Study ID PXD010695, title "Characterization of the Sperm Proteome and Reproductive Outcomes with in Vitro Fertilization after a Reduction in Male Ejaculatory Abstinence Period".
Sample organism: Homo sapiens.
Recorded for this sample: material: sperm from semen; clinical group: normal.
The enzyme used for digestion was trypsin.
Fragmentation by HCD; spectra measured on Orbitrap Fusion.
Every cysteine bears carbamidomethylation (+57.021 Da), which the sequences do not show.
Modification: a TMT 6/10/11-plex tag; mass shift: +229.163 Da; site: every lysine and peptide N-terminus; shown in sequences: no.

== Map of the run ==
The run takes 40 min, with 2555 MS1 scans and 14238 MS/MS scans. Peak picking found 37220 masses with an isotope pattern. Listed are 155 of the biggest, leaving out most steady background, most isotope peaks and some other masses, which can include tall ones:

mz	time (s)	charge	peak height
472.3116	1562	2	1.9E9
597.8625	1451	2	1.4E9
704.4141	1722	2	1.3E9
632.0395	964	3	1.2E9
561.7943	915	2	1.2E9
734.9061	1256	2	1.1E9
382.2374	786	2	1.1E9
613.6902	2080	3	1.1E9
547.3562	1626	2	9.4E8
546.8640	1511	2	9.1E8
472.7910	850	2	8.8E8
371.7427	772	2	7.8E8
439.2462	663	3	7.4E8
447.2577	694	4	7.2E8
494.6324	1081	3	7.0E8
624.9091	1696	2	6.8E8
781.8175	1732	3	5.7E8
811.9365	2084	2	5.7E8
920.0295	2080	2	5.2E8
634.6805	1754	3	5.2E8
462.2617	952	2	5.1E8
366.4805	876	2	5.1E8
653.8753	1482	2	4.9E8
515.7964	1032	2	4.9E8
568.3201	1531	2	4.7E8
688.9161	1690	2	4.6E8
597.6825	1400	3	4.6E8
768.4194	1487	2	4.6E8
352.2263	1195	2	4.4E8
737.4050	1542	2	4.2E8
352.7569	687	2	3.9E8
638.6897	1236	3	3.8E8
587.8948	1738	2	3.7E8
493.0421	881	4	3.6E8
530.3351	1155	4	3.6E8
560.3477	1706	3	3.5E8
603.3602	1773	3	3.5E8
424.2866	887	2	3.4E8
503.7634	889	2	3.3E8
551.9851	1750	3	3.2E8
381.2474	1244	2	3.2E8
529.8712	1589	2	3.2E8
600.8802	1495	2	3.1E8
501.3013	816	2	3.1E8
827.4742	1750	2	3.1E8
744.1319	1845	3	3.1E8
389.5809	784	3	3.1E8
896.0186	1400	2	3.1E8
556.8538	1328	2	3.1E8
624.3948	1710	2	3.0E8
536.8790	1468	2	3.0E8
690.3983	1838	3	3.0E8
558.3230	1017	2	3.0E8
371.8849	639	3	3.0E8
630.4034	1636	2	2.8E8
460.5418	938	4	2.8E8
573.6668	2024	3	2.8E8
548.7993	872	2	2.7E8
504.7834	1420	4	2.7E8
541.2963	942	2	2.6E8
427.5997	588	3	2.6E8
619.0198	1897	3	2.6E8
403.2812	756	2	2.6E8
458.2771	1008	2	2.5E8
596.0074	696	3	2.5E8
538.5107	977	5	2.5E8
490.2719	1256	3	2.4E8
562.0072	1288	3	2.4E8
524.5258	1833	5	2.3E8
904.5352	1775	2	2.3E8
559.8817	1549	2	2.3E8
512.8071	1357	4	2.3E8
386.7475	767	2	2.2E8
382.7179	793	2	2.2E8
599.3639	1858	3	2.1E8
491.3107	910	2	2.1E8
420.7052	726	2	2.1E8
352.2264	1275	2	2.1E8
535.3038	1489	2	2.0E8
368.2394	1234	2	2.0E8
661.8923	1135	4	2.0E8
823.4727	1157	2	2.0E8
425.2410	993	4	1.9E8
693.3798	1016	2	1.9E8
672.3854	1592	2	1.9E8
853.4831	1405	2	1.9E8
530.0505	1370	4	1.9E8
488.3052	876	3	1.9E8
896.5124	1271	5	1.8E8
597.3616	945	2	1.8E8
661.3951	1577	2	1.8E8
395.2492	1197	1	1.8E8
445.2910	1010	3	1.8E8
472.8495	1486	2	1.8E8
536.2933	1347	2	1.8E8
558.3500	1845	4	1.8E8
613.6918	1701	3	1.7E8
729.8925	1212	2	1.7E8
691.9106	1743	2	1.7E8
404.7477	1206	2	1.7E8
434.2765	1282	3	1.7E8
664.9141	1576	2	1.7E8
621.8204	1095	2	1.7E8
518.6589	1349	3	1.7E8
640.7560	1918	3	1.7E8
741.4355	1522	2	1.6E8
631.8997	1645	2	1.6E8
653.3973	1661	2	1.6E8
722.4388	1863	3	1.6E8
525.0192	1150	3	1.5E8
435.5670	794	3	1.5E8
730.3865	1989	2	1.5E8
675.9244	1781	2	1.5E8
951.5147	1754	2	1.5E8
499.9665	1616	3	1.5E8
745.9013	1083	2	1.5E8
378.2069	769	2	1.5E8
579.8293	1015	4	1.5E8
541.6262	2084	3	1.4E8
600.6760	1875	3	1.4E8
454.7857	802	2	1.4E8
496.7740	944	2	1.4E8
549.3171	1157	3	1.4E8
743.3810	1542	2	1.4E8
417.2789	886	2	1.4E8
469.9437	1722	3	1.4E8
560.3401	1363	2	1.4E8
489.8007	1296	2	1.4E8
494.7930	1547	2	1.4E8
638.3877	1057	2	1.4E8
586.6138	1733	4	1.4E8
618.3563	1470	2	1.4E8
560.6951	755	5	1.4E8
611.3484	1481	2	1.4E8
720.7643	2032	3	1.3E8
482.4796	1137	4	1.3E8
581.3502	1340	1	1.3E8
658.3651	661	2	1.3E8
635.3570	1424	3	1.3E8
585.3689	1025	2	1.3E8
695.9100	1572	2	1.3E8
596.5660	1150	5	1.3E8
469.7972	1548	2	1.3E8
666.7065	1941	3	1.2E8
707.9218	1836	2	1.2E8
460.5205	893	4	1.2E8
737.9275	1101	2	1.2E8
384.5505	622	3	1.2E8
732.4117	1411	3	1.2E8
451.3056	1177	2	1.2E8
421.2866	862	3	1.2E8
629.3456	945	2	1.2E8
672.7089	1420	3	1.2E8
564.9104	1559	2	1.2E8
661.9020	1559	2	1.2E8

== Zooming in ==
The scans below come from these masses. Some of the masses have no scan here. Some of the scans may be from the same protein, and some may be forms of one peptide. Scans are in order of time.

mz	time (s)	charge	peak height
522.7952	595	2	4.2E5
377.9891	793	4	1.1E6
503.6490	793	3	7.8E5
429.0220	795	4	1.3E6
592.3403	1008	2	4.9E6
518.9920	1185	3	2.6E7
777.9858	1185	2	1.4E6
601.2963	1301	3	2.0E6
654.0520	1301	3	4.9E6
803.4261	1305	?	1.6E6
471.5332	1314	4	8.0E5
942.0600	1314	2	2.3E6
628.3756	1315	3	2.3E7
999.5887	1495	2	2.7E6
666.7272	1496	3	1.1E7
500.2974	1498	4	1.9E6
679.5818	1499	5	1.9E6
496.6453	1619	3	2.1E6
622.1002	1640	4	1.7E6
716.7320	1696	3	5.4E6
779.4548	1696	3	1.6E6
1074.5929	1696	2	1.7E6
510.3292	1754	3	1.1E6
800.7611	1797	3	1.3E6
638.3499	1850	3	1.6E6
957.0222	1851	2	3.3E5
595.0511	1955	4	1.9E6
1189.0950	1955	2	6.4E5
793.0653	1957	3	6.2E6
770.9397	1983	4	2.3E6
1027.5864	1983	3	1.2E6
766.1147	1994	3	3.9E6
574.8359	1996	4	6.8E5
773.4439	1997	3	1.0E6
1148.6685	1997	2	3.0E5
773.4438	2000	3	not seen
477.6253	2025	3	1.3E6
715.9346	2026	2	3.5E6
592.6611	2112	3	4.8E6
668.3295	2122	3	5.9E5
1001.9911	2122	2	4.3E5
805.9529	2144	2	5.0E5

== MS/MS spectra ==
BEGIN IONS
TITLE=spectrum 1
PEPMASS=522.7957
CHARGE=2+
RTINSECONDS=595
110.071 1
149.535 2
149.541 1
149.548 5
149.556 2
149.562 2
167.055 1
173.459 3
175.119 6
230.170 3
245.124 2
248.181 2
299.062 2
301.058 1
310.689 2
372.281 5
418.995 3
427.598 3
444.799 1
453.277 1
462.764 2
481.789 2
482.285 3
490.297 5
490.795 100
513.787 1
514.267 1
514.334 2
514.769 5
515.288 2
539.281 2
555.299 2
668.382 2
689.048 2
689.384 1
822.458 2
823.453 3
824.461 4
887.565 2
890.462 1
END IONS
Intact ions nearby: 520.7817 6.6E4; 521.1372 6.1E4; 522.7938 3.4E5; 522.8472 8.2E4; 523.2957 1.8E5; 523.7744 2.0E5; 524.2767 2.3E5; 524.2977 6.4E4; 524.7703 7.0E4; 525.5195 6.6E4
Sequence: M[Oxidation]IHGVSR
Chance of being right: 0.90
Close rivals: none in contention
Fragment ions: 175.12 y(1)+, 555.30 y(5)+, 668.38 y(6)+, 490.30 b(2)+, 245.12 y(2)-NH3+, 490.80 precursor-CH4SO++, 513.79 precursor-H2O++, 110.07 Imm-H, 230.17 tag ion

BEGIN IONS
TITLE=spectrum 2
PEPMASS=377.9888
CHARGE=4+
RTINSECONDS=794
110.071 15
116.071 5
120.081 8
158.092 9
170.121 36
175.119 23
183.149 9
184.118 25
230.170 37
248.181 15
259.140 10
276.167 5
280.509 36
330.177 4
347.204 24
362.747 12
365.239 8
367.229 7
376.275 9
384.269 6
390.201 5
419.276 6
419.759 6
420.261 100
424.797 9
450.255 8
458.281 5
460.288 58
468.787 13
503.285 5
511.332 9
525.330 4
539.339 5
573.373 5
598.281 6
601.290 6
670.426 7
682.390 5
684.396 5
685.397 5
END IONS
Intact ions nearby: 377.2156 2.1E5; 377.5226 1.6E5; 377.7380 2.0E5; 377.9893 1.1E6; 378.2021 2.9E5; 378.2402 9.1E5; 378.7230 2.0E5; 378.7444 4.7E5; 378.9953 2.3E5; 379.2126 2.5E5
Sequence: HKDPILATR
Chance of being right: 0.99
Close rivals: none in contention
Fragment ions: 175.12 y(1)+, 276.17 y(2)+, 347.20 y(3)+, 460.29 y(4)+, 573.37 y(5)+, 670.43 y(6)+, 367.23 b(1)+, 184.12 b(1)++, 362.75 b(2)++, 420.26 b(3)++, 280.51 b(3)+++, 468.79 b(4)++, 525.33 b(5)++, 158.09 y(1)-NH3+, 259.14 y(2)-NH3+, 330.18 y(3)-NH3+, 110.07 Imm-H, 230.17 tag ion

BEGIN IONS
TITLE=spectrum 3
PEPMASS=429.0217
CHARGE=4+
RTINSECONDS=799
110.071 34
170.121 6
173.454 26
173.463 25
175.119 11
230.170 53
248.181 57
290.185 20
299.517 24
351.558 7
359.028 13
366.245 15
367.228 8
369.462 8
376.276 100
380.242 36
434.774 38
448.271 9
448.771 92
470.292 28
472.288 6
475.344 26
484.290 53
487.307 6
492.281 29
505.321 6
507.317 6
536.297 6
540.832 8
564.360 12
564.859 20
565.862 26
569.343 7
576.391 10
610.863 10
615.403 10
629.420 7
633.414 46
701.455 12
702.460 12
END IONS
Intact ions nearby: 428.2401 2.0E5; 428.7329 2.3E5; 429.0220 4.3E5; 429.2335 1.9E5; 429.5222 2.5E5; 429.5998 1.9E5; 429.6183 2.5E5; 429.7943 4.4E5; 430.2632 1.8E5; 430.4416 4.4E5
Sequence: no confident match

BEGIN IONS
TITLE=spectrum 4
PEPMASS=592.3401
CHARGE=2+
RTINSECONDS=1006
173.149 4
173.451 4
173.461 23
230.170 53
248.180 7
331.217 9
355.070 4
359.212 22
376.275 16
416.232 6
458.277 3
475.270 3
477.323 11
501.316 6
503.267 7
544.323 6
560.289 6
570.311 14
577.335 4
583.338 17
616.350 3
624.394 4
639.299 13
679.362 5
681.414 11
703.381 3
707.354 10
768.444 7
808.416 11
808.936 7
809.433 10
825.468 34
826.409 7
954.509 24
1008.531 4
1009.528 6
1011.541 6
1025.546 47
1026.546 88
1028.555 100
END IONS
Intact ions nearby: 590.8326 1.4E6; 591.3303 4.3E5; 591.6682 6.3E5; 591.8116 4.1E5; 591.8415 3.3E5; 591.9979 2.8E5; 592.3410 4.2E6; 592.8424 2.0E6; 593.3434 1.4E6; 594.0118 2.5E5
Sequence: EGSGFTK
Chance of being right: 0.99
Close rivals: none in contention
Fragment ions: 376.28 y(1)+, 477.32 y(2)+, 624.39 y(3)+, 681.41 y(4)+, 768.44 y(5)+, 825.47 y(6)+, 359.21 b(1)+, 416.23 b(2)+, 503.27 b(3)+, 560.29 b(4)+, 707.35 b(5)+, 331.22 a(1)+, 475.27 a(3)+, 679.36 a(5)+, 583.34 precursor-H2O++, 230.17 tag ion

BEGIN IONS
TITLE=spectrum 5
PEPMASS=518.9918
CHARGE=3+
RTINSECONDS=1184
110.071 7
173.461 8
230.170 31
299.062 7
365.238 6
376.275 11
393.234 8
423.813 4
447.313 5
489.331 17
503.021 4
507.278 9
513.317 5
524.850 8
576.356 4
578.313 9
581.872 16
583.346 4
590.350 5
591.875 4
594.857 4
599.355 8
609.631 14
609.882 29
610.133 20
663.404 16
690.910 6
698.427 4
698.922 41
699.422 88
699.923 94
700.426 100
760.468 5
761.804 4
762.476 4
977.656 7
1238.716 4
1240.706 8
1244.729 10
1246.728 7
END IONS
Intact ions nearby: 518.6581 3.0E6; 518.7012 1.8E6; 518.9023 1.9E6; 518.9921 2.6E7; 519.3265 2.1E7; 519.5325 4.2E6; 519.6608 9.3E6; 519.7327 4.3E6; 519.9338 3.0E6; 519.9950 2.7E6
Sequence: YNAPFKK
Chance of being right: 0.95
Close rivals: none in contention
Fragment ions: 376.28 y(1)+, 977.66 y(4)+, 489.33 y(4)++, 524.85 y(5)++, 581.87 y(6)++, 393.23 b(1)+, 507.28 b(2)+, 578.31 b(3)+, 590.35 b(6)++, 365.24 a(1)+, 513.32 precursor-NH3+++, 230.17 tag ion

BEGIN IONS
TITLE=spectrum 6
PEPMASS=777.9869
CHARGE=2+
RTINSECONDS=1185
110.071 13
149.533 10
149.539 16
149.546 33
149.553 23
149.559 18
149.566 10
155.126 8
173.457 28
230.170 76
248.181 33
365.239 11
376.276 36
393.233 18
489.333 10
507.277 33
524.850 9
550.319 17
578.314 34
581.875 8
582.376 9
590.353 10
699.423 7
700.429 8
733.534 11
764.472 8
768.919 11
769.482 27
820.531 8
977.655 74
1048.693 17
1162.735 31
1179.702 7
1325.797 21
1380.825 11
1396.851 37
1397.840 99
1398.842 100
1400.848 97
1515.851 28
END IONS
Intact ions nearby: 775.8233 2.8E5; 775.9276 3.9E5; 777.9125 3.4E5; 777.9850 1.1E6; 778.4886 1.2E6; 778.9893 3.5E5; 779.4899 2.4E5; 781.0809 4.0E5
The same neutral mass as scan 5, at another charge and at about the same time. Shared peaks include that scan's b(2)+, b(3)+, b(6)++, y(1)+, y(4)+, y(4)++, y(5)++ and y(6)++.
Sequence: YNAPFKK
Chance of being right: 0.98
Close rivals: none in contention
Fragment ions: 376.28 y(1)+, 733.53 y(2)+, 977.66 y(4)+, 489.33 y(4)++, 1048.69 y(5)+, 524.85 y(5)++, 1162.74 y(6)+, 581.88 y(6)++, 393.23 b(1)+, 507.28 b(2)+, 578.31 b(3)+, 1179.70 b(6)+, 590.35 b(6)++, 365.24 a(1)+, 550.32 a(3)+, 230.17 tag ion, 582.38 y(6)++ 13C

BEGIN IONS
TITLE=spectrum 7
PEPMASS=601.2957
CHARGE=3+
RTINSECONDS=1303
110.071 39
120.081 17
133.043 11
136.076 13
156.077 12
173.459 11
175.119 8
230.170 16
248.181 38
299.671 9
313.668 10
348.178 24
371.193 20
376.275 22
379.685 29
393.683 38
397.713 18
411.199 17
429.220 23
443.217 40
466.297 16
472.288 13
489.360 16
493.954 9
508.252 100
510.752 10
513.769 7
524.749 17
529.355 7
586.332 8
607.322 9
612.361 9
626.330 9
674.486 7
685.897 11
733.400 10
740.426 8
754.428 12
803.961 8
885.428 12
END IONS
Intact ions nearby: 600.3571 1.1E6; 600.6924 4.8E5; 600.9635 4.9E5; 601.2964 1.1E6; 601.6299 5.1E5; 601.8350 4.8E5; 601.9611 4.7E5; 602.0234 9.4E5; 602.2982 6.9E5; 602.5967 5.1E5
Sequence: VHCCVYFVPPTGH
Chance of being right: 0.99
Close rivals: none in contention
Fragment ions: 156.08 y(1)+, 411.20 y(4)+, 508.25 y(5)+, 607.32 y(6)+, 466.30 b(2)+, 626.33 b(3)+, 313.67 b(3)++, 393.68 b(4)++, 885.43 b(5)+, 443.22 b(5)++, 524.75 b(6)++, 110.07 Imm-H, 120.08 Imm-F, 133.04 Imm-C(cam), 136.08 Imm-Y, 230.17 tag ion

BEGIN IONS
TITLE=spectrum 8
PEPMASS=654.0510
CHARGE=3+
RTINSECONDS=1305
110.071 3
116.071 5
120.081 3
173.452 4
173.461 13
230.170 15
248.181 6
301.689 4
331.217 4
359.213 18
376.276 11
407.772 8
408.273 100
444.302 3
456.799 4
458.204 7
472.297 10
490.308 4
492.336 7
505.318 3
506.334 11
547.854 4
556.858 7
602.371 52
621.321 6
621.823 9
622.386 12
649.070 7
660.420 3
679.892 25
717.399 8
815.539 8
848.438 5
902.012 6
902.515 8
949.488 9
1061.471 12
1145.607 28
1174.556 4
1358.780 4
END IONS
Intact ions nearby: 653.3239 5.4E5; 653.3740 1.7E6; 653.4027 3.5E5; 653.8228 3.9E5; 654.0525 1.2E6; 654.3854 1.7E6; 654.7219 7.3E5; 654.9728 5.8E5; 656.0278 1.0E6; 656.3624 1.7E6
Sequence: KIDPVTMDPEK
Chance of being right: 0.99
Close rivals: none in contention
Fragment ions: 376.28 y(1)+, 505.32 y(2)+, 602.37 y(3)+, 301.69 y(3)++, 717.40 y(4)+, 848.44 y(5)+, 949.49 y(6)+, 1145.61 y(8)+, 815.54 b(3)+, 408.27 b(3)++, 456.80 b(4)++, 506.33 b(5)++, 556.86 b(6)++, 1358.78 b(8)+, 679.89 b(8)++, 547.85 b(6)-H2O++, 230.17 tag ion

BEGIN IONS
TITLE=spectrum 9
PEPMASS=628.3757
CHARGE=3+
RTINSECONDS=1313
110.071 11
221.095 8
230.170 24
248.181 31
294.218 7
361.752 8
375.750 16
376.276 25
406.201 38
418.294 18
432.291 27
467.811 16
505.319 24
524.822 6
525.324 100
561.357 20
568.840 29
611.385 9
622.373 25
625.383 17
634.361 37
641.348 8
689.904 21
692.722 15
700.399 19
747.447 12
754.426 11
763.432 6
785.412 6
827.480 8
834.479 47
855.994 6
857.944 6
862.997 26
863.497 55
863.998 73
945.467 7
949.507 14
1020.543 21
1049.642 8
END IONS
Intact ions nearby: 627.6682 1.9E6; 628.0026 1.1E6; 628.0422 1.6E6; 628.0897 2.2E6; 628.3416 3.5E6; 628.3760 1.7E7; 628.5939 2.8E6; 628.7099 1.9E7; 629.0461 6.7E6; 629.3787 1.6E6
Sequence: KYIADSLEEK
Chance of being right: 0.99
Close rivals: none in contention
Fragment ions: 376.28 y(1)+, 505.32 y(2)+, 634.36 y(3)+, 747.45 y(4)+, 834.48 y(5)+, 949.51 y(6)+, 1020.54 y(7)+, 294.22 b(1)++, 375.75 b(2)++, 432.29 b(3)++, 467.81 b(4)++, 1049.64 b(5)+, 525.32 b(5)++, 568.84 b(6)++, 625.38 b(7)++, 689.90 b(8)++, 754.43 b(9)++, 622.37 precursor-H2O+++, 230.17 tag ion

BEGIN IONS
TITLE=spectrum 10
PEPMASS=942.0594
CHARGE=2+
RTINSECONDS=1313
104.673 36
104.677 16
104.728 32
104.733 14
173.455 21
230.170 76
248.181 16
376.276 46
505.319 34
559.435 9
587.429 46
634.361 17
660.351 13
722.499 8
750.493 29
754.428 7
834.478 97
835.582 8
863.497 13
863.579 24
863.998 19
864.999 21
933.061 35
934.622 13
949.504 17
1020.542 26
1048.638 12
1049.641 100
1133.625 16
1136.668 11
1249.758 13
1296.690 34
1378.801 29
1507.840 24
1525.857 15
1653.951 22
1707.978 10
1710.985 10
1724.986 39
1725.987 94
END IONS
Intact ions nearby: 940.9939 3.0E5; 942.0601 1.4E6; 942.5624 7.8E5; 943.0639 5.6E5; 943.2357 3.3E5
The same neutral mass as scan 9, in a different charge state and at about the same time. Recurring here: scan 9's b(5)+, b(9)++, y(1)+, y(2)+, y(3)+, y(5)+, y(6)+ and y(7)+.
Sequence: KYIADSLEEK
Chance of being right: 0.99
Close rivals: none in contention
Fragment ions: 376.28 y(1)+, 505.32 y(2)+, 634.36 y(3)+, 834.48 y(5)+, 949.50 y(6)+, 1020.54 y(7)+, 1133.63 y(8)+, 1296.69 y(9)+, 587.43 b(1)+, 750.49 b(2)+, 863.58 b(3)+, 934.62 b(4)+, 1049.64 b(5)+, 1136.67 b(6)+, 1249.76 b(7)+, 1378.80 b(8)+, 1507.84 b(9)+, 754.43 b(9)++, 559.44 a(1)+, 722.50 a(2)+, 835.58 a(3)+, 933.06 precursor-H2O++, 230.17 tag ion

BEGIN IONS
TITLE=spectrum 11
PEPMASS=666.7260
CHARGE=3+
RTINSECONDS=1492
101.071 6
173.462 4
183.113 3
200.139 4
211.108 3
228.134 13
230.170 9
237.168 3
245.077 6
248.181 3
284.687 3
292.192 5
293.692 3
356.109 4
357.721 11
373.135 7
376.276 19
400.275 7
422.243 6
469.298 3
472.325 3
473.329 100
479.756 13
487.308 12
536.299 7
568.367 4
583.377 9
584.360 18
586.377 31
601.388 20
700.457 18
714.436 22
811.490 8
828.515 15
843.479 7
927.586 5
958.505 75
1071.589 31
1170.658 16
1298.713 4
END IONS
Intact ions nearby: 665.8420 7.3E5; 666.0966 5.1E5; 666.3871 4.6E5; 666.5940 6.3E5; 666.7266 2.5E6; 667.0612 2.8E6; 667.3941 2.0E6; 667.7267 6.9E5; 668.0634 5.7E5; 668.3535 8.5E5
Sequence: AVSVQEDLVQVQPK
Chance of being right: 0.99
Close rivals: none in contention
Fragment ions: 376.28 y(1)+, 473.33 y(2)+, 237.17 y(2)++, 601.39 y(3)+, 700.46 y(4)+, 828.52 y(5)+, 927.59 y(6)+, 400.28 b(2)+, 487.31 b(3)+, 586.38 b(4)+, 714.44 b(5)+, 843.48 b(6)+, 958.51 b(7)+, 1071.59 b(8)+, 1170.66 b(9)+, 1298.71 b(10)+, 583.38 y(3)-H2O+, 584.36 y(3)-NH3+, 811.49 y(5)-NH3+, 469.30 b(3)-H2O+, 568.37 b(4)-H2O+, 200.14 int. VQ-CO, 228.13 int. VQ, 245.08 int. ED, 373.14 int. QED, 101.07 Imm-Q, 230.17 tag ion

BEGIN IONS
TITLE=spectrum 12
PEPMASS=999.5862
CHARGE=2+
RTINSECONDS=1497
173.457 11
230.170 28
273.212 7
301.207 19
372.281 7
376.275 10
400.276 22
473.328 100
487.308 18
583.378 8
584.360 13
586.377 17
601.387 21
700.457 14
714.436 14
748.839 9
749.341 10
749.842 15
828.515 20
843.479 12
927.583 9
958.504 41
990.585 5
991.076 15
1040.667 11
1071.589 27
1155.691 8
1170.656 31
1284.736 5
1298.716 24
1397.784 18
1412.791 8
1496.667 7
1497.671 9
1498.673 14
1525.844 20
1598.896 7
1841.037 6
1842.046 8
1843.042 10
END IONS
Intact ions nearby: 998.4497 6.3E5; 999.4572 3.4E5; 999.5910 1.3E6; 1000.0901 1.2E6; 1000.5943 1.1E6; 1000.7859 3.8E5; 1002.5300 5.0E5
The same neutral mass as scan 11, in a different charge state and at about the same time. Shared peaks include that scan's b(9)+, b(10)+, y(1)+, y(2)+, y(3)+, y(4)+, y(5)+ and y(6)+.
Sequence: AVSVQEDLVQVQPK
Chance of being right: 0.99
Close rivals: none in contention
Fragment ions: 376.28 y(1)+, 473.33 y(2)+, 601.39 y(3)+, 700.46 y(4)+, 828.52 y(5)+, 927.58 y(6)+, 1040.67 y(7)+, 1155.69 y(8)+, 1284.74 y(9)+, 1412.79 y(10)+, 1598.90 y(12)+, 301.21 b(1)+, 400.28 b(2)+, 487.31 b(3)+, 586.38 b(4)+, 714.44 b(5)+, 843.48 b(6)+, 958.50 b(7)+, 1071.59 b(8)+, 1170.66 b(9)+, 1298.72 b(10)+, 1397.78 b(11)+, 1525.84 b(12)+, 583.38 y(3)-H2O+, 584.36 y(3)-NH3+, 273.21 a(1)+, 372.28 a(2)+, 990.59 precursor-H2O++, 991.08 precursor-NH3++, 230.17 tag ion

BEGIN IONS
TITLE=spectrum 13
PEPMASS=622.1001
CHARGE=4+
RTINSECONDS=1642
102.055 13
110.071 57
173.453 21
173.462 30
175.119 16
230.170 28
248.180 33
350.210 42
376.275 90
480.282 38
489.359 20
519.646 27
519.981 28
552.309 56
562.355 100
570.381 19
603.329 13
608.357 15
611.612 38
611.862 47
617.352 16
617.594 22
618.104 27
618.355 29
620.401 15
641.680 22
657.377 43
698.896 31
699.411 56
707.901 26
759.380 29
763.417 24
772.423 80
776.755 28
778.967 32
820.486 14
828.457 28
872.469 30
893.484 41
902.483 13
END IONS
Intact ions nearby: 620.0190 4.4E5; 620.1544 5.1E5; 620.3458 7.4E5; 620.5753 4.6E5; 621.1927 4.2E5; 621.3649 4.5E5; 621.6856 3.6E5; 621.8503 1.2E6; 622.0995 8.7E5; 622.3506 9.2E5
Sequence: KEAGDSGPLTELEHWK with an M+1 precursor
Chance of being right: 0.99
Close rivals: none in contention
Fragment ions: 376.28 y(1)+, 562.36 y(2)+, 699.41 y(3)+, 350.21 y(3)++, 828.46 y(4)+, 763.42 y(11)++, 480.28 b(5)++, 552.31 b(7)++, 657.38 b(9)++, 707.90 b(10)++, 772.42 b(11)++, 893.48 b(13)++, 641.68 b(14)+++, 698.90 b(10)-H2O++, 617.59 precursor-NH3++++, 102.06 Imm-E, 110.07 Imm-H, 230.17 tag ion

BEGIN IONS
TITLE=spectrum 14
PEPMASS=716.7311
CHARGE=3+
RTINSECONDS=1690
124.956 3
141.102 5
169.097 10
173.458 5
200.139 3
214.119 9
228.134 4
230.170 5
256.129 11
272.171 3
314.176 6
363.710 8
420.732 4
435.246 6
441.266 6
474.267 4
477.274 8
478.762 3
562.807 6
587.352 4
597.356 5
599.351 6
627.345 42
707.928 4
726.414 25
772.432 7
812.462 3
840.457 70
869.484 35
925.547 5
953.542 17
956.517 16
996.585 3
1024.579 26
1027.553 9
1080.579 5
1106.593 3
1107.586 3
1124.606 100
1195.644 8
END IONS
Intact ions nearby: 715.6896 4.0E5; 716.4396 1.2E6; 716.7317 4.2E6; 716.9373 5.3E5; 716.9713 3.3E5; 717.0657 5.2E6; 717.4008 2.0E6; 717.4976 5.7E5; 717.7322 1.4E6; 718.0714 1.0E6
Sequence: GPGWVNLAPASPGQLTTPR
Chance of being right: 0.99
Close rivals: none in contention
Fragment ions: 272.17 y(2)+, 474.27 y(4)+, 587.35 y(5)+, 772.43 y(7)+, 869.48 y(8)+, 435.25 y(8)++, 956.52 y(9)+, 478.76 y(9)++, 1027.55 y(10)+, 1124.61 y(11)+, 562.81 y(11)++, 1195.64 y(12)+, 441.27 b(3)+, 627.35 b(4)+, 726.41 b(5)+, 840.46 b(6)+, 953.54 b(7)+, 1024.58 b(8)+, 1106.59 y(11)-H2O+, 1107.59 y(11)-NH3+, 599.35 a(4)+, 812.46 a(6)+, 925.55 a(7)+, 996.59 a(8)+, 141.10 int. AP-CO, 169.10 int. AP, 200.14 int. NL-CO, 214.12 int. VN, 228.13 int. NL, 256.13 int. PAS, 230.17 tag ion

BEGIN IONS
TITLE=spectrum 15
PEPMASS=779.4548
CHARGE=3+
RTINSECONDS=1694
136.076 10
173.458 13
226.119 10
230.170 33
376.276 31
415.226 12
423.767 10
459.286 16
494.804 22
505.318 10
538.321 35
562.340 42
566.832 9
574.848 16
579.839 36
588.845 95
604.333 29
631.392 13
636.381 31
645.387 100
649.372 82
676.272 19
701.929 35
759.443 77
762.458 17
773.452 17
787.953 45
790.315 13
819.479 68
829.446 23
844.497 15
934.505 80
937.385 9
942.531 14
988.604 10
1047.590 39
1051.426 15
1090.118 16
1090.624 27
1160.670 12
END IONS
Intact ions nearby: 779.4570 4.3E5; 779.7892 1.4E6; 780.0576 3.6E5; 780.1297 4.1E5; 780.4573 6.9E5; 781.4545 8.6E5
Sequence: KMQAASTLIDGLSGEK
Chance of being right: 0.99
Close rivals: none in contention
Fragment ions: 376.28 y(1)+, 505.32 y(2)+, 562.34 y(3)+, 649.37 y(4)+, 762.46 y(5)+, 819.48 y(6)+, 934.51 y(7)+, 1047.59 y(8)+, 1160.67 y(9)+, 423.77 b(3)++, 459.29 b(4)++, 988.60 b(5)+, 494.80 b(5)++, 538.32 b(6)++, 588.85 b(7)++, 645.39 b(8)++, 701.93 b(9)++, 759.44 b(10)++, 787.95 b(11)++, 844.50 b(12)++, 579.84 b(7)-H2O++, 636.38 b(8)-H2O++, 773.45 precursor-H2O+++, 230.17 tag ion

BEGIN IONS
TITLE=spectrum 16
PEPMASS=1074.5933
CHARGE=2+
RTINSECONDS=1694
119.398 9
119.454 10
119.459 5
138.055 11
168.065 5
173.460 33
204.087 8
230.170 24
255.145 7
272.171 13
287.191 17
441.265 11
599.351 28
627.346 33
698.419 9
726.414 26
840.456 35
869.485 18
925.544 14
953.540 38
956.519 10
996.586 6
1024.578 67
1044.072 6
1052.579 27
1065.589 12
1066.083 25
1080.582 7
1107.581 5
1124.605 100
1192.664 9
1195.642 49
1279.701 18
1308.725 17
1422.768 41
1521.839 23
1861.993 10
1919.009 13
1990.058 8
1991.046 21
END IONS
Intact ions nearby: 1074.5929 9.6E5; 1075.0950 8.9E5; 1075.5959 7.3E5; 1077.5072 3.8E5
The same neutral mass as scan 14, in a different charge state and at about the same time. The peaks in common include scan 14's b(6)+, b(7)+, b(8)+, y(2)+, y(8)+, y(9)+, y(11)+ and y(12)+.
Sequence: GPGWVNLAPASPGQLTTPR
Chance of being right: 0.99
Close rivals: none in contention
Fragment ions: 272.17 y(2)+, 869.49 y(8)+, 956.52 y(9)+, 1124.61 y(11)+, 1195.64 y(12)+, 1308.73 y(13)+, 1422.77 y(14)+, 1521.84 y(15)+, 1861.99 y(18)+, 287.19 b(1)+, 441.27 b(3)+, 627.35 b(4)+, 726.41 b(5)+, 840.46 b(6)+, 953.54 b(7)+, 1024.58 b(8)+, 1192.66 b(10)+, 1279.70 b(11)+, 255.15 y(2)-NH3+, 1107.58 y(11)-NH3+, 599.35 a(4)+, 698.42 a(5)+, 925.54 a(7)+, 996.59 a(8)+, 1065.59 precursor-H2O++, 1066.08 precursor-NH3++, 230.17 tag ion

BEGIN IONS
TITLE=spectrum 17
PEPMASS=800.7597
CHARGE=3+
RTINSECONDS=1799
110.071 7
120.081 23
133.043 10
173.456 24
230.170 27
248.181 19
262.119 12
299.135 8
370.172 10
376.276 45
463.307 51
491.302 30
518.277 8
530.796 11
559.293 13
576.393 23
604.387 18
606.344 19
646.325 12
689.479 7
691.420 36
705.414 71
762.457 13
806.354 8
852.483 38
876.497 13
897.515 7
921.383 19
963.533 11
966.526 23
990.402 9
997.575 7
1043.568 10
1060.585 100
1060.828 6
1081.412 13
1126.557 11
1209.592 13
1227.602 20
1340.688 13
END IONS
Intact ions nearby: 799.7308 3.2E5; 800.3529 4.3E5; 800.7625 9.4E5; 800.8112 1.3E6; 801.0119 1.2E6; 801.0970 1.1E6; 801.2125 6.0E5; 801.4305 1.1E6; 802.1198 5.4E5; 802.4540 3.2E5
Sequence: QFTVFNCTLPSNASIDK
Chance of being right: 0.99
Close rivals: none in contention
Fragment ions: 376.28 y(1)+, 491.30 y(2)+, 604.39 y(3)+, 691.42 y(4)+, 762.46 y(5)+, 876.50 y(6)+, 963.53 y(7)+, 1060.59 y(8)+, 530.80 y(8)++, 606.34 b(3)+, 705.41 b(4)+, 852.48 b(5)+, 966.53 b(6)+, 1126.56 b(7)+, 1227.60 b(8)+, 1340.69 b(9)+, 1209.59 b(8)-H2O+, 262.12 int. FN, 299.14 int. PSN, 370.17 int. PSNA, 120.08 Imm-F, 133.04 Imm-C(cam), 230.17 tag ion

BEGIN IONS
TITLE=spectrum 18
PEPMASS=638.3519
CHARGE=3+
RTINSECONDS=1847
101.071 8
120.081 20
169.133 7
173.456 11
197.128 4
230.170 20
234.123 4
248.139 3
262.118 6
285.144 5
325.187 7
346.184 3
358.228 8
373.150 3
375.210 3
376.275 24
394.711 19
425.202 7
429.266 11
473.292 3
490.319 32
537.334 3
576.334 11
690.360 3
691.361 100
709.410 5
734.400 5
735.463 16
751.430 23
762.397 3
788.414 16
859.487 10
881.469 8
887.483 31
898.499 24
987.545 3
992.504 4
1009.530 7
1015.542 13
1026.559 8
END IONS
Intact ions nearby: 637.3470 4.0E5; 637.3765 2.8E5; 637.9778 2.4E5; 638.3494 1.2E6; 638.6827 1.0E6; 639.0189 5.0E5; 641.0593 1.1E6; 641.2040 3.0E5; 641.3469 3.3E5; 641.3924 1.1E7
Sequence: QAFDPVQFNFNK
Chance of being right: 0.99
Close rivals: none in contention
Fragment ions: 376.28 y(1)+, 490.32 y(2)+, 751.43 y(4)+, 898.50 y(5)+, 1026.56 y(6)+, 358.23 b(1)+, 429.27 b(2)+, 576.33 b(3)+, 691.36 b(4)+, 788.41 b(5)+, 887.48 b(6)+, 1015.54 b(7)+, 473.29 y(2)-NH3+, 734.40 y(4)-NH3+, 881.47 y(5)-NH3+, 1009.53 y(6)-NH3+, 859.49 a(6)+, 987.55 a(7)+, 169.13 int. PV-CO, 197.13 int. PV, 234.12 int. FN-CO, 262.12 int. FN, 325.19 int. PVQ, 101.07 Imm-Q, 120.08 Imm-F, 230.17 tag ion

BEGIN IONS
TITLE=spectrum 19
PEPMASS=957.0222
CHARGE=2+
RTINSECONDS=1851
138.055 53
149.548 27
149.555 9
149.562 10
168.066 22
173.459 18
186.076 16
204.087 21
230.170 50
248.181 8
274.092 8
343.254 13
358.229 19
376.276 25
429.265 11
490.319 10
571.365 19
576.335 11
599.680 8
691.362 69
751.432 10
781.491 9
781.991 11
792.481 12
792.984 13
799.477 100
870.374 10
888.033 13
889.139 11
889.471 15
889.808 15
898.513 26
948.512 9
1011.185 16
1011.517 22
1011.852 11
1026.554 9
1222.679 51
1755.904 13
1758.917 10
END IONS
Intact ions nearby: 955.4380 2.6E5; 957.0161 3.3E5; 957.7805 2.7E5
Same neutral mass as scan 18, at another charge and at about the same time. Recurring here: that scan's b(1)+, b(2)+, b(3)+, b(4)+, y(1)+, y(2)+, y(4)+ and y(6)+.
Sequence: QAFDPVQFNFNK
Chance of being right: 0.99
Close rivals: none in contention
Fragment ions: 376.28 y(1)+, 490.32 y(2)+, 751.43 y(4)+, 1026.55 y(6)+, 1222.68 y(8)+, 358.23 b(1)+, 429.27 b(2)+, 576.34 b(3)+, 691.36 b(4)+, 948.51 precursor-NH3++, 230.17 tag ion

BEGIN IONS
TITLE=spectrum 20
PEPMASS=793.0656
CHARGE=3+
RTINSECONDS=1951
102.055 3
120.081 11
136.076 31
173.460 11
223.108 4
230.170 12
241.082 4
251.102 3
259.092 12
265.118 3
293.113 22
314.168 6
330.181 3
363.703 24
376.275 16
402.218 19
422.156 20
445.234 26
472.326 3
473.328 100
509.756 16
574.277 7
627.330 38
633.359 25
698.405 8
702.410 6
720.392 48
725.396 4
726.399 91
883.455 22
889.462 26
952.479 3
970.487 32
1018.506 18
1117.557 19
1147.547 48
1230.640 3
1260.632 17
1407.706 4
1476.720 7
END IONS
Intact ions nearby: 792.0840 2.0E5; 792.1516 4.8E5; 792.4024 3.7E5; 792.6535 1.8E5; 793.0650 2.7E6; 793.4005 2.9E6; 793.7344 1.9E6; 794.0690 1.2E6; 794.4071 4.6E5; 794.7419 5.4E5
Sequence: GDPQVYEELFSYSCPK
Chance of being right: 0.99
Close rivals: none in contention
Fragment ions: 376.28 y(1)+, 473.33 y(2)+, 633.36 y(3)+, 720.39 y(4)+, 883.46 y(5)+, 970.49 y(6)+, 1117.56 y(7)+, 1230.64 y(8)+, 402.22 b(2)+, 627.33 b(4)+, 726.40 b(5)+, 889.46 b(6)+, 1018.51 b(7)+, 1147.55 b(8)+, 1260.63 b(9)+, 1407.71 b(10)+, 952.48 y(6)-H2O+, 1476.72 b(11)-H2O+, 698.41 a(5)+, 223.11 int. SY-CO, 241.08 int. EE-H2O, 251.10 int. SY, 259.09 int. EE, 265.12 int. YE-CO, 293.11 int. YE, 422.16 int. YEE, 102.06 Imm-E, 120.08 Imm-F, 136.08 Imm-Y, 230.17 tag ion

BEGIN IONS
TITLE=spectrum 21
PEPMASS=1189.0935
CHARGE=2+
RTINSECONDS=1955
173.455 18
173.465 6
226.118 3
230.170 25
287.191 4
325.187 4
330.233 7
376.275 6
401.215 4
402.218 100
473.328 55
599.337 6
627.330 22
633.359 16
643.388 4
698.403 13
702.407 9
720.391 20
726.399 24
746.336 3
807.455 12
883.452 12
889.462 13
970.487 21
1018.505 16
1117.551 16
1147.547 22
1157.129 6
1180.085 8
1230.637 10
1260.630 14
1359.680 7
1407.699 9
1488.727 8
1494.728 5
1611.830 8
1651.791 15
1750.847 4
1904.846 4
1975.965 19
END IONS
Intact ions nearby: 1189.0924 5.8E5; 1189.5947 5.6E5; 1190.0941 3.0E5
The same neutral mass as scan 20, at another charge and at about the same time. Shared peaks include that scan's y(1)+, y(2)+, y(3)+, y(4)+, y(5)+, y(6)+, y(7)+ and y(8)+.
Sequence: GDPQVYEELFSYSCPK
Chance of being right: 0.99
Close rivals: none in contention
Fragment ions: 376.28 y(1)+, 473.33 y(2)+, 633.36 y(3)+, 720.39 y(4)+, 883.45 y(5)+, 970.49 y(6)+, 1117.55 y(7)+, 1230.64 y(8)+, 1359.68 y(9)+, 1488.73 y(10)+, 1651.79 y(11)+, 1750.85 y(12)+, 1975.97 y(14)+, 287.19 b(1)+, 402.22 b(2)+, 627.33 b(4)+, 726.40 b(5)+, 889.46 b(6)+, 1018.51 b(7)+, 1147.55 b(8)+, 1260.63 b(9)+, 1407.70 b(10)+, 1494.73 b(11)+, 1904.85 b(14)+, 599.34 a(4)+, 698.40 a(5)+, 1180.09 precursor-H2O++, 226.12 int. PQ, 325.19 int. PQV, 746.34 int. PQVYEE, 230.17 tag ion

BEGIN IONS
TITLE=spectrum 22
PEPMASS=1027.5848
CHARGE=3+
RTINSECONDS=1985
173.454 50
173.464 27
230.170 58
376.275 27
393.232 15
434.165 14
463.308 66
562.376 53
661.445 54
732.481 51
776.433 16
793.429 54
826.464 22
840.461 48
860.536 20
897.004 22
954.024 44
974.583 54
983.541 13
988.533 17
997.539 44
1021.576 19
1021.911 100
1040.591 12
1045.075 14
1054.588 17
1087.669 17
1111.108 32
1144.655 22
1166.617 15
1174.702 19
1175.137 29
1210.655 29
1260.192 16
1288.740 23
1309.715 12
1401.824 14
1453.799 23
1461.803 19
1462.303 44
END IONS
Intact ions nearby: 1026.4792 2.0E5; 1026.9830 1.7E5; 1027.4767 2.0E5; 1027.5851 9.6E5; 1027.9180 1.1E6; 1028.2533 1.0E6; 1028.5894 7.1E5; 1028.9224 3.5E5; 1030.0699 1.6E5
Sequence: YTALDKWTNQLNSLNQAVVSK
Chance of being right: 0.99
Close rivals: none in contention
Fragment ions: 376.28 y(1)+, 463.31 y(2)+, 562.38 y(3)+, 661.45 y(4)+, 732.48 y(5)+, 860.54 y(6)+, 974.58 y(7)+, 1087.67 y(8)+, 1174.70 y(9)+, 1288.74 y(10)+, 1401.82 y(11)+, 1144.66 y(16)++, 393.23 b(1)+, 793.43 b(5)+, 776.43 b(9)++, 840.46 b(10)++, 897.00 b(11)++, 954.02 b(12)++, 997.54 b(13)++, 1111.11 b(15)++, 1175.14 b(16)++, 1210.66 b(17)++, 1260.19 b(18)++, 1309.72 b(19)++, 988.53 b(13)-H2O++, 1045.08 b(14)-H2O++, 1166.62 b(16)-NH3++, 1021.58 precursor-H2O+++, 1021.91 precursor-NH3+++, 230.17 tag ion

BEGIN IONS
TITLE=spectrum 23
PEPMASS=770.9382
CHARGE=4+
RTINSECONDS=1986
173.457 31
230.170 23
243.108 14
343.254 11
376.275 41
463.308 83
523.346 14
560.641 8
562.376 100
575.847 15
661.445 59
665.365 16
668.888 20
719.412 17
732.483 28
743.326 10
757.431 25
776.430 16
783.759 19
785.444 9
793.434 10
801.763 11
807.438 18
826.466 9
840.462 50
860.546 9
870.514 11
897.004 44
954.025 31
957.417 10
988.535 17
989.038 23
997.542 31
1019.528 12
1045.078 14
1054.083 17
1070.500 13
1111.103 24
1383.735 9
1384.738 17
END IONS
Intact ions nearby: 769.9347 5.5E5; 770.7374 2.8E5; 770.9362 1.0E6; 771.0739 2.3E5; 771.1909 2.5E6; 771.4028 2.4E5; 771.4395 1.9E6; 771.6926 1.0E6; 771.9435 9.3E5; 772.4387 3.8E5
Same neutral mass as scan 22, in a different charge state and at about the same time. The peaks in common include scan 22's b(13)++, b(15)++, y(1)+, y(2)+, y(3)+, y(4)+, y(5)+ and y(6)+.
Sequence: YTALDKWTNQLNSLNQAVVSK
Chance of being right: 0.99
Close rivals: none in contention
Fragment ions: 376.28 y(1)+, 463.31 y(2)+, 562.38 y(3)+, 661.45 y(4)+, 732.48 y(5)+, 860.55 y(6)+, 793.43 b(5)+, 575.85 b(6)++, 668.89 b(7)++, 719.41 b(8)++, 776.43 b(9)++, 840.46 b(10)++, 897.00 b(11)++, 954.03 b(12)++, 997.54 b(13)++, 1054.08 b(14)++, 1111.10 b(15)++, 988.54 b(13)-H2O++, 1045.08 b(14)-H2O++, 243.11 int. NQ, 230.17 tag ion, 989.04 b(13)-H2O++ 13C

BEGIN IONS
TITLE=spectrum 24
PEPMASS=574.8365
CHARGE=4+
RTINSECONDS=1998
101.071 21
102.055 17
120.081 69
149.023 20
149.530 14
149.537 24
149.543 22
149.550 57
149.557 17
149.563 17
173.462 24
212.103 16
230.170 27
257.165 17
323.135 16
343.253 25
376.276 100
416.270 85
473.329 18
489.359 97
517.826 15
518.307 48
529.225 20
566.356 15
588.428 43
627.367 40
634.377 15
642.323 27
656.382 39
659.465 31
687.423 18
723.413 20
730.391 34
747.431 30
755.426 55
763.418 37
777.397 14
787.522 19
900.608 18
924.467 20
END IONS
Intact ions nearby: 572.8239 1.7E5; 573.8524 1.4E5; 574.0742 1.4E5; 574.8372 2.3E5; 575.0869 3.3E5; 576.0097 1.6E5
Sequence: SVPNQPSTNEILQAVLK
Chance of being right: 0.99
Close rivals: none in contention
Fragment ions: 376.28 y(1)+, 489.36 y(2)+, 588.43 y(3)+, 659.47 y(4)+, 787.52 y(5)+, 900.61 y(6)+, 416.27 b(2)+, 627.37 b(4)+, 755.43 b(5)+, 529.23 int. PSTNE, 101.07 Imm-Q, 102.06 Imm-E, 230.17 tag ion

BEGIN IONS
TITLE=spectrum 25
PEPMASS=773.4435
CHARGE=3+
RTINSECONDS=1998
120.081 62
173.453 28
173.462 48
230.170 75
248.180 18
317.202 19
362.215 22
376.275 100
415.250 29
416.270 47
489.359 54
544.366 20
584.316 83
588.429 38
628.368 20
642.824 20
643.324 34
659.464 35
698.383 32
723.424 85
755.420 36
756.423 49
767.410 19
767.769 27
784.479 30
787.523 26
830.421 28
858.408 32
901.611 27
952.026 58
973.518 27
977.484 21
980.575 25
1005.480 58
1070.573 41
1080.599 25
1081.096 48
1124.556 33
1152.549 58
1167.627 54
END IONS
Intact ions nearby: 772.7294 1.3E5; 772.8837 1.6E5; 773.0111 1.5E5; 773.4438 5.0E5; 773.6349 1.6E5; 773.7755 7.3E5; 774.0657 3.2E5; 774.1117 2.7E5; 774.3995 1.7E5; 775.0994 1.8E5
Against scan 24, the neutral mass is about 21.99 Da heavier. Shared peaks include scan 24's b(2)+, b(5)+, y(1)+, y(2)+, y(3)+, y(4)+ and y(5)+.
Sequence: SVPNQPSTNEILQAVLK and a sodium ion in place of a proton (+21.982 Da), position not fixed by the fragments
Chance of being right: 0.90
Close rivals: none in contention
Fragment ions: 376.28 y(1)+, 489.36 y(2)+, 588.43 y(3)+, 659.46 y(4)+, 787.52 y(5)+, 952.03 y(15)++, 317.20 b(1)+, 416.27 b(2)+, 755.42 b(5)+, 767.77 precursor-NH3+++, 230.17 tag ion

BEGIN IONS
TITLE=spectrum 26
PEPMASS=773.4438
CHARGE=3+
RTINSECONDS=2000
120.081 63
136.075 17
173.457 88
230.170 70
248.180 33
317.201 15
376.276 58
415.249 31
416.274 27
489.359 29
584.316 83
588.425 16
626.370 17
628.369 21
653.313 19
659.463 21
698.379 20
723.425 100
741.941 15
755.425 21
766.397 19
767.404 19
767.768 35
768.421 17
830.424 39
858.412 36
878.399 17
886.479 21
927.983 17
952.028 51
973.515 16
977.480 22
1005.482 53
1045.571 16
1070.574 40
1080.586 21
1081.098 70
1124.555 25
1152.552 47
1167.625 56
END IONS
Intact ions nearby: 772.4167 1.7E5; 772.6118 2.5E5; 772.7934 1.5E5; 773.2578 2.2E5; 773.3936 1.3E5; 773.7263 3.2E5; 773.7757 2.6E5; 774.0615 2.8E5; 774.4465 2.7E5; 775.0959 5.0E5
Sequence: SVPNQPSTNEILQAVLK + a sodium ion in place of a proton (+21.982 Da) (site open)
Chance of being right: 0.40
Close rivals: none in contention
Fragment ions: 376.28 y(1)+, 489.36 y(2)+, 588.43 y(3)+, 659.46 y(4)+, 952.03 y(15)++, 317.20 b(1)+, 416.27 b(2)+, 755.43 b(5)+, 767.77 precursor-NH3+++, 230.17 tag ion

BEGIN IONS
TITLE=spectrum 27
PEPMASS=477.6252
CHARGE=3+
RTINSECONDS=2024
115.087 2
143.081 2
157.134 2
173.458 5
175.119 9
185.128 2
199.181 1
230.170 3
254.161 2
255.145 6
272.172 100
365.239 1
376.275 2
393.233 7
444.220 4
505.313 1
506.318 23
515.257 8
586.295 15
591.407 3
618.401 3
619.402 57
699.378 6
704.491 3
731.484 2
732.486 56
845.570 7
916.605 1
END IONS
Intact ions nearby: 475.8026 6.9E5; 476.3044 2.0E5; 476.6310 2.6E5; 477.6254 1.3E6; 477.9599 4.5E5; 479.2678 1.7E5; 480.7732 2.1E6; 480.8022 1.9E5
Sequence: YLLLLAAGDPR
Chance of being right: 0.99
Close rivals: none in contention
Fragment ions: 175.12 y(1)+, 272.17 y(2)+, 444.22 y(4)+, 515.26 y(5)+, 586.30 y(6)+, 699.38 y(7)+, 393.23 b(1)+, 506.32 b(2)+, 619.40 b(3)+, 732.49 b(4)+, 845.57 b(5)+, 916.61 b(6)+, 254.16 y(2)-H2O+, 255.15 y(2)-NH3+, 365.24 a(1)+, 591.41 a(3)+, 704.49 a(4)+, 115.09 int. AA-CO, 143.08 int. AA, 157.13 int. LA-CO, 185.13 int. LA, 230.17 tag ion

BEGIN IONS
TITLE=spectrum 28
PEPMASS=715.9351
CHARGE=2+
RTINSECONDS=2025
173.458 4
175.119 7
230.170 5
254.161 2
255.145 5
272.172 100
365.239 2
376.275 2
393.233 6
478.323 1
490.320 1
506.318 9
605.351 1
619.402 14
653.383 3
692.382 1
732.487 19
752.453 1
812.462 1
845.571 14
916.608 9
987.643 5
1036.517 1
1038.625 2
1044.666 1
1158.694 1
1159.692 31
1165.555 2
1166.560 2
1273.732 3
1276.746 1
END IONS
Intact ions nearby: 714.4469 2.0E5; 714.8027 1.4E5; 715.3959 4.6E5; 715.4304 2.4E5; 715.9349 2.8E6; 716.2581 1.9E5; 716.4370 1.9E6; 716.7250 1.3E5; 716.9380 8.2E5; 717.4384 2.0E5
Same neutral mass as scan 27, in a different charge state and at about the same time. The peaks in common include that scan's b(1)+, b(2)+, b(3)+, b(4)+, b(5)+, b(6)+, y(1)+ and y(2)+.
Sequence: YLLLLAAGDPR
Chance of being right: 0.99
Close rivals: none in contention
Fragment ions: 175.12 y(1)+, 272.17 y(2)+, 812.46 y(8)+, 1038.63 y(10)+, 393.23 b(1)+, 506.32 b(2)+, 619.40 b(3)+, 732.49 b(4)+, 845.57 b(5)+, 916.61 b(6)+, 987.64 b(7)+, 1044.67 b(8)+, 1159.69 b(9)+, 254.16 y(2)-H2O+, 255.15 y(2)-NH3+, 365.24 a(1)+, 478.32 a(2)+, 230.17 tag ion

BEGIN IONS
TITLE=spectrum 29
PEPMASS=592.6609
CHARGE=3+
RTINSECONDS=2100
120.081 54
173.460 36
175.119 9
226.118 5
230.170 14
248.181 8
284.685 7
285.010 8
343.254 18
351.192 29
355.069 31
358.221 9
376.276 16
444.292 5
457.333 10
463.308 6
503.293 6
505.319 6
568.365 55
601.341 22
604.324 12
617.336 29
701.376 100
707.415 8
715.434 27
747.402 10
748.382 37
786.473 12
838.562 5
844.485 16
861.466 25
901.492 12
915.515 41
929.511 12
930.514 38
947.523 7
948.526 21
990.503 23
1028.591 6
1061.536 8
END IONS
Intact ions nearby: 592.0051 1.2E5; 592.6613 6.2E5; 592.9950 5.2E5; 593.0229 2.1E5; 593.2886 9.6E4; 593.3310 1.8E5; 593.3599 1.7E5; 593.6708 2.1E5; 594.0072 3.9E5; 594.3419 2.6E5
Sequence: LPQFAEIMNQISR
Chance of being right: 0.99
Close rivals: none in contention
Fragment ions: 175.12 y(1)+, 503.29 y(4)+, 617.34 y(5)+, 748.38 y(6)+, 861.47 y(7)+, 990.50 y(8)+, 1061.54 y(9)+, 343.25 b(1)+, 568.37 b(3)+, 715.43 b(4)+, 786.47 b(5)+, 915.52 b(6)+, 1028.59 b(7)+, 226.12 int. PQ, 120.08 Imm-F, 230.17 tag ion

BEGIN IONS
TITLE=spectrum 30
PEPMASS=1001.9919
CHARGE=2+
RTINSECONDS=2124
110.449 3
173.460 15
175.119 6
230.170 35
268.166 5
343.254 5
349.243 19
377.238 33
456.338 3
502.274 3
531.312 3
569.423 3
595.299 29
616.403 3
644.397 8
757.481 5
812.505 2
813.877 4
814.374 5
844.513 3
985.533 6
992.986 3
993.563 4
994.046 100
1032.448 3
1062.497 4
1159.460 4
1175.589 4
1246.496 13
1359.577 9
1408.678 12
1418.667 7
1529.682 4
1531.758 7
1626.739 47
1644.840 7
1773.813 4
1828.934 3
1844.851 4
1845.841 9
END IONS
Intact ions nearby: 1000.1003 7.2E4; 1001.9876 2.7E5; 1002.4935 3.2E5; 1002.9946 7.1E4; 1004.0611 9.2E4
Sequence: FPGLISGCTMDWFSR
Chance of being right: 0.99
Close rivals: none in contention
Fragment ions: 175.12 y(1)+, 595.30 y(4)+, 1159.46 y(9)+, 1246.50 y(10)+, 1359.58 y(11)+, 1529.68 y(13)+, 1626.74 y(14)+, 813.88 y(14)++, 377.24 b(1)+, 531.31 b(3)+, 644.40 b(4)+, 757.48 b(5)+, 844.51 b(6)+, 1408.68 b(11)+, 349.24 a(1)+, 616.40 a(4)+, 992.99 precursor-H2O++, 268.17 int. PGL, 230.17 tag ion, 814.37 y(14)++ 13C

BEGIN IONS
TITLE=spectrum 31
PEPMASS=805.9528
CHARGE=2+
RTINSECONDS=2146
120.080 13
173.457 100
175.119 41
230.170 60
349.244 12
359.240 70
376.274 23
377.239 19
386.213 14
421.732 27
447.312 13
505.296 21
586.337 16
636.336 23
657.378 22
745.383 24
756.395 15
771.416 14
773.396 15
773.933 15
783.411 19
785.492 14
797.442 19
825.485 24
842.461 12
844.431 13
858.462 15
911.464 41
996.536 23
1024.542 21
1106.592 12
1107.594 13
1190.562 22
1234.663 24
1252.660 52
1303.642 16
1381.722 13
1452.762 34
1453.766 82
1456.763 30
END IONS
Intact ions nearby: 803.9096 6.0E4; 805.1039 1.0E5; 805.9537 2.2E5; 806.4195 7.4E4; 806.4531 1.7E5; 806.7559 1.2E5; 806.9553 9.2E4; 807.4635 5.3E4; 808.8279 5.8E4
Sequence: FQMFQLIDIAR
Chance of being right: 0.99
Close rivals: none in contention
Fragment ions: 175.12 y(1)+, 359.24 y(3)+, 1106.59 y(9)+, 1234.66 y(10)+, 377.24 b(1)+, 505.30 b(2)+, 636.34 b(3)+, 783.41 b(4)+, 911.46 b(5)+, 1024.54 b(6)+, 1252.66 b(8)+, 349.24 a(1)+, 797.44 precursor-NH3++, 120.08 Imm-F, 230.17 tag ion, 1107.59 y(9)+ 13C

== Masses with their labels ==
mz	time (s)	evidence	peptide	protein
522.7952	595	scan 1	M[Oxidation]IHGVSR	DNAH8
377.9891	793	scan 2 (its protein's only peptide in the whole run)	HKDPILATR	FBXW10 (or a close relative) (rests on one peptide)
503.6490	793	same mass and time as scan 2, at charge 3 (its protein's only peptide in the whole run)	HKDPILATR	FBXW10 (or a close relative) (rests on one peptide)
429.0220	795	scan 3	no label	-
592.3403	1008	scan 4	EGSGFTK	ECPAS (or a close relative)
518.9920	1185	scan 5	YNAPFKK	DNAH8
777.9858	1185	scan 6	YNAPFKK	DNAH8
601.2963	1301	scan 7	VHCCVYFVPPTGH	SEPTIN12
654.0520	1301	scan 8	KIDPVTMDPEK	DNAH8
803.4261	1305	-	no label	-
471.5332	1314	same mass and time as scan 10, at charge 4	KYIADSLEEK	DNAH8
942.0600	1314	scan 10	KYIADSLEEK	DNAH8
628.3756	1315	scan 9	KYIADSLEEK	DNAH8
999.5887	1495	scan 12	AVSVQEDLVQVQPK	DNAH8
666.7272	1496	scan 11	AVSVQEDLVQVQPK	DNAH8
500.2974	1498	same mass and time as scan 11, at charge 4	AVSVQEDLVQVQPK	DNAH8
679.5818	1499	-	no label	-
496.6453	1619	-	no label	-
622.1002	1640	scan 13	KEAGDSGPLTELEHWK with an M+1 precursor	DNAH8
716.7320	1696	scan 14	GPGWVNLAPASPGQLTTPR	SEPTIN12
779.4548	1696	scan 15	KMQAASTLIDGLSGEK	DNAH8
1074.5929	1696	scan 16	GPGWVNLAPASPGQLTTPR	SEPTIN12
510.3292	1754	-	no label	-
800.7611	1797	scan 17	QFTVFNCTLPSNASIDK	DNAH8
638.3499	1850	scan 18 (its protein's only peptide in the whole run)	QAFDPVQFNFNK	GDPGP1 (rests on one peptide)
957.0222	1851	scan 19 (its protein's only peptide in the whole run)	QAFDPVQFNFNK	GDPGP1 (rests on one peptide)
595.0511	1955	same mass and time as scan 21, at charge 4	GDPQVYEELFSYSCPK	EIF3L
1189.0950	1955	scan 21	GDPQVYEELFSYSCPK	EIF3L
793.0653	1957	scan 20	GDPQVYEELFSYSCPK	EIF3L
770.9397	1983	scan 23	YTALDKWTNQLNSLNQAVVSK	COPS2
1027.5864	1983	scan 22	YTALDKWTNQLNSLNQAVVSK	COPS2
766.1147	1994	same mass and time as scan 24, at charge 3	SVPNQPSTNEILQAVLK	ECPAS
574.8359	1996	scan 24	SVPNQPSTNEILQAVLK	ECPAS
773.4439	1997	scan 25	SVPNQPSTNEILQAVLK with a sodium ion in place of a proton (+21.982 Da); the site is not settled	ECPAS
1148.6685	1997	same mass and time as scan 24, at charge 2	SVPNQPSTNEILQAVLK	ECPAS
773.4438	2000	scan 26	SVPNQPSTNEILQAVLK plus a sodium ion in place of a proton (+21.982 Da), site not determined (only a guess)	ECPAS, if the peptide is right
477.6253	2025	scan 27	YLLLLAAGDPR	ECPAS
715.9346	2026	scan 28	YLLLLAAGDPR	ECPAS
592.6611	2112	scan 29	LPQFAEIMNQISR	DNAH8
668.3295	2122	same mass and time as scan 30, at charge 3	FPGLISGCTMDWFSR	DNAH8
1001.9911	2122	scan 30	FPGLISGCTMDWFSR	DNAH8
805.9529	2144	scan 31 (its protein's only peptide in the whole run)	FQMFQLIDIAR	RAF1 (rests on one peptide)

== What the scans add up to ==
- Scans 1, 5, 6, 8, 9, 10, 11, 12, 13, 15, 17, 29 and 30: 10 peptides of Dynein axonemal heavy chain 8 (DNAH8, Q96JB1). These scans cover residues 165-180, 268-274, 1179-1192, 1466-1472, 2589-2605, 2966-2980, 3197-3207, 3349-3364, 3817-3829 and 3879-3888 of its 4490 residues.
- Scans 4, 24, 25, 27 and 28: 3 peptides of Proteasome adapter and scaffold protein ECM29 (ECPAS, Q5VYK3). These scans cover residues 517-527, 831-837 and 1606-1622 of its 1845 residues. 1 of the peptides could also come from a close relative. Scan 26 may belong here too.
- Scans 7, 14 and 16: 2 peptides of Septin-12 (SEPTIN12, Q8IYM1). These scans cover residues 158-170 and 324-342 of its 358 residues.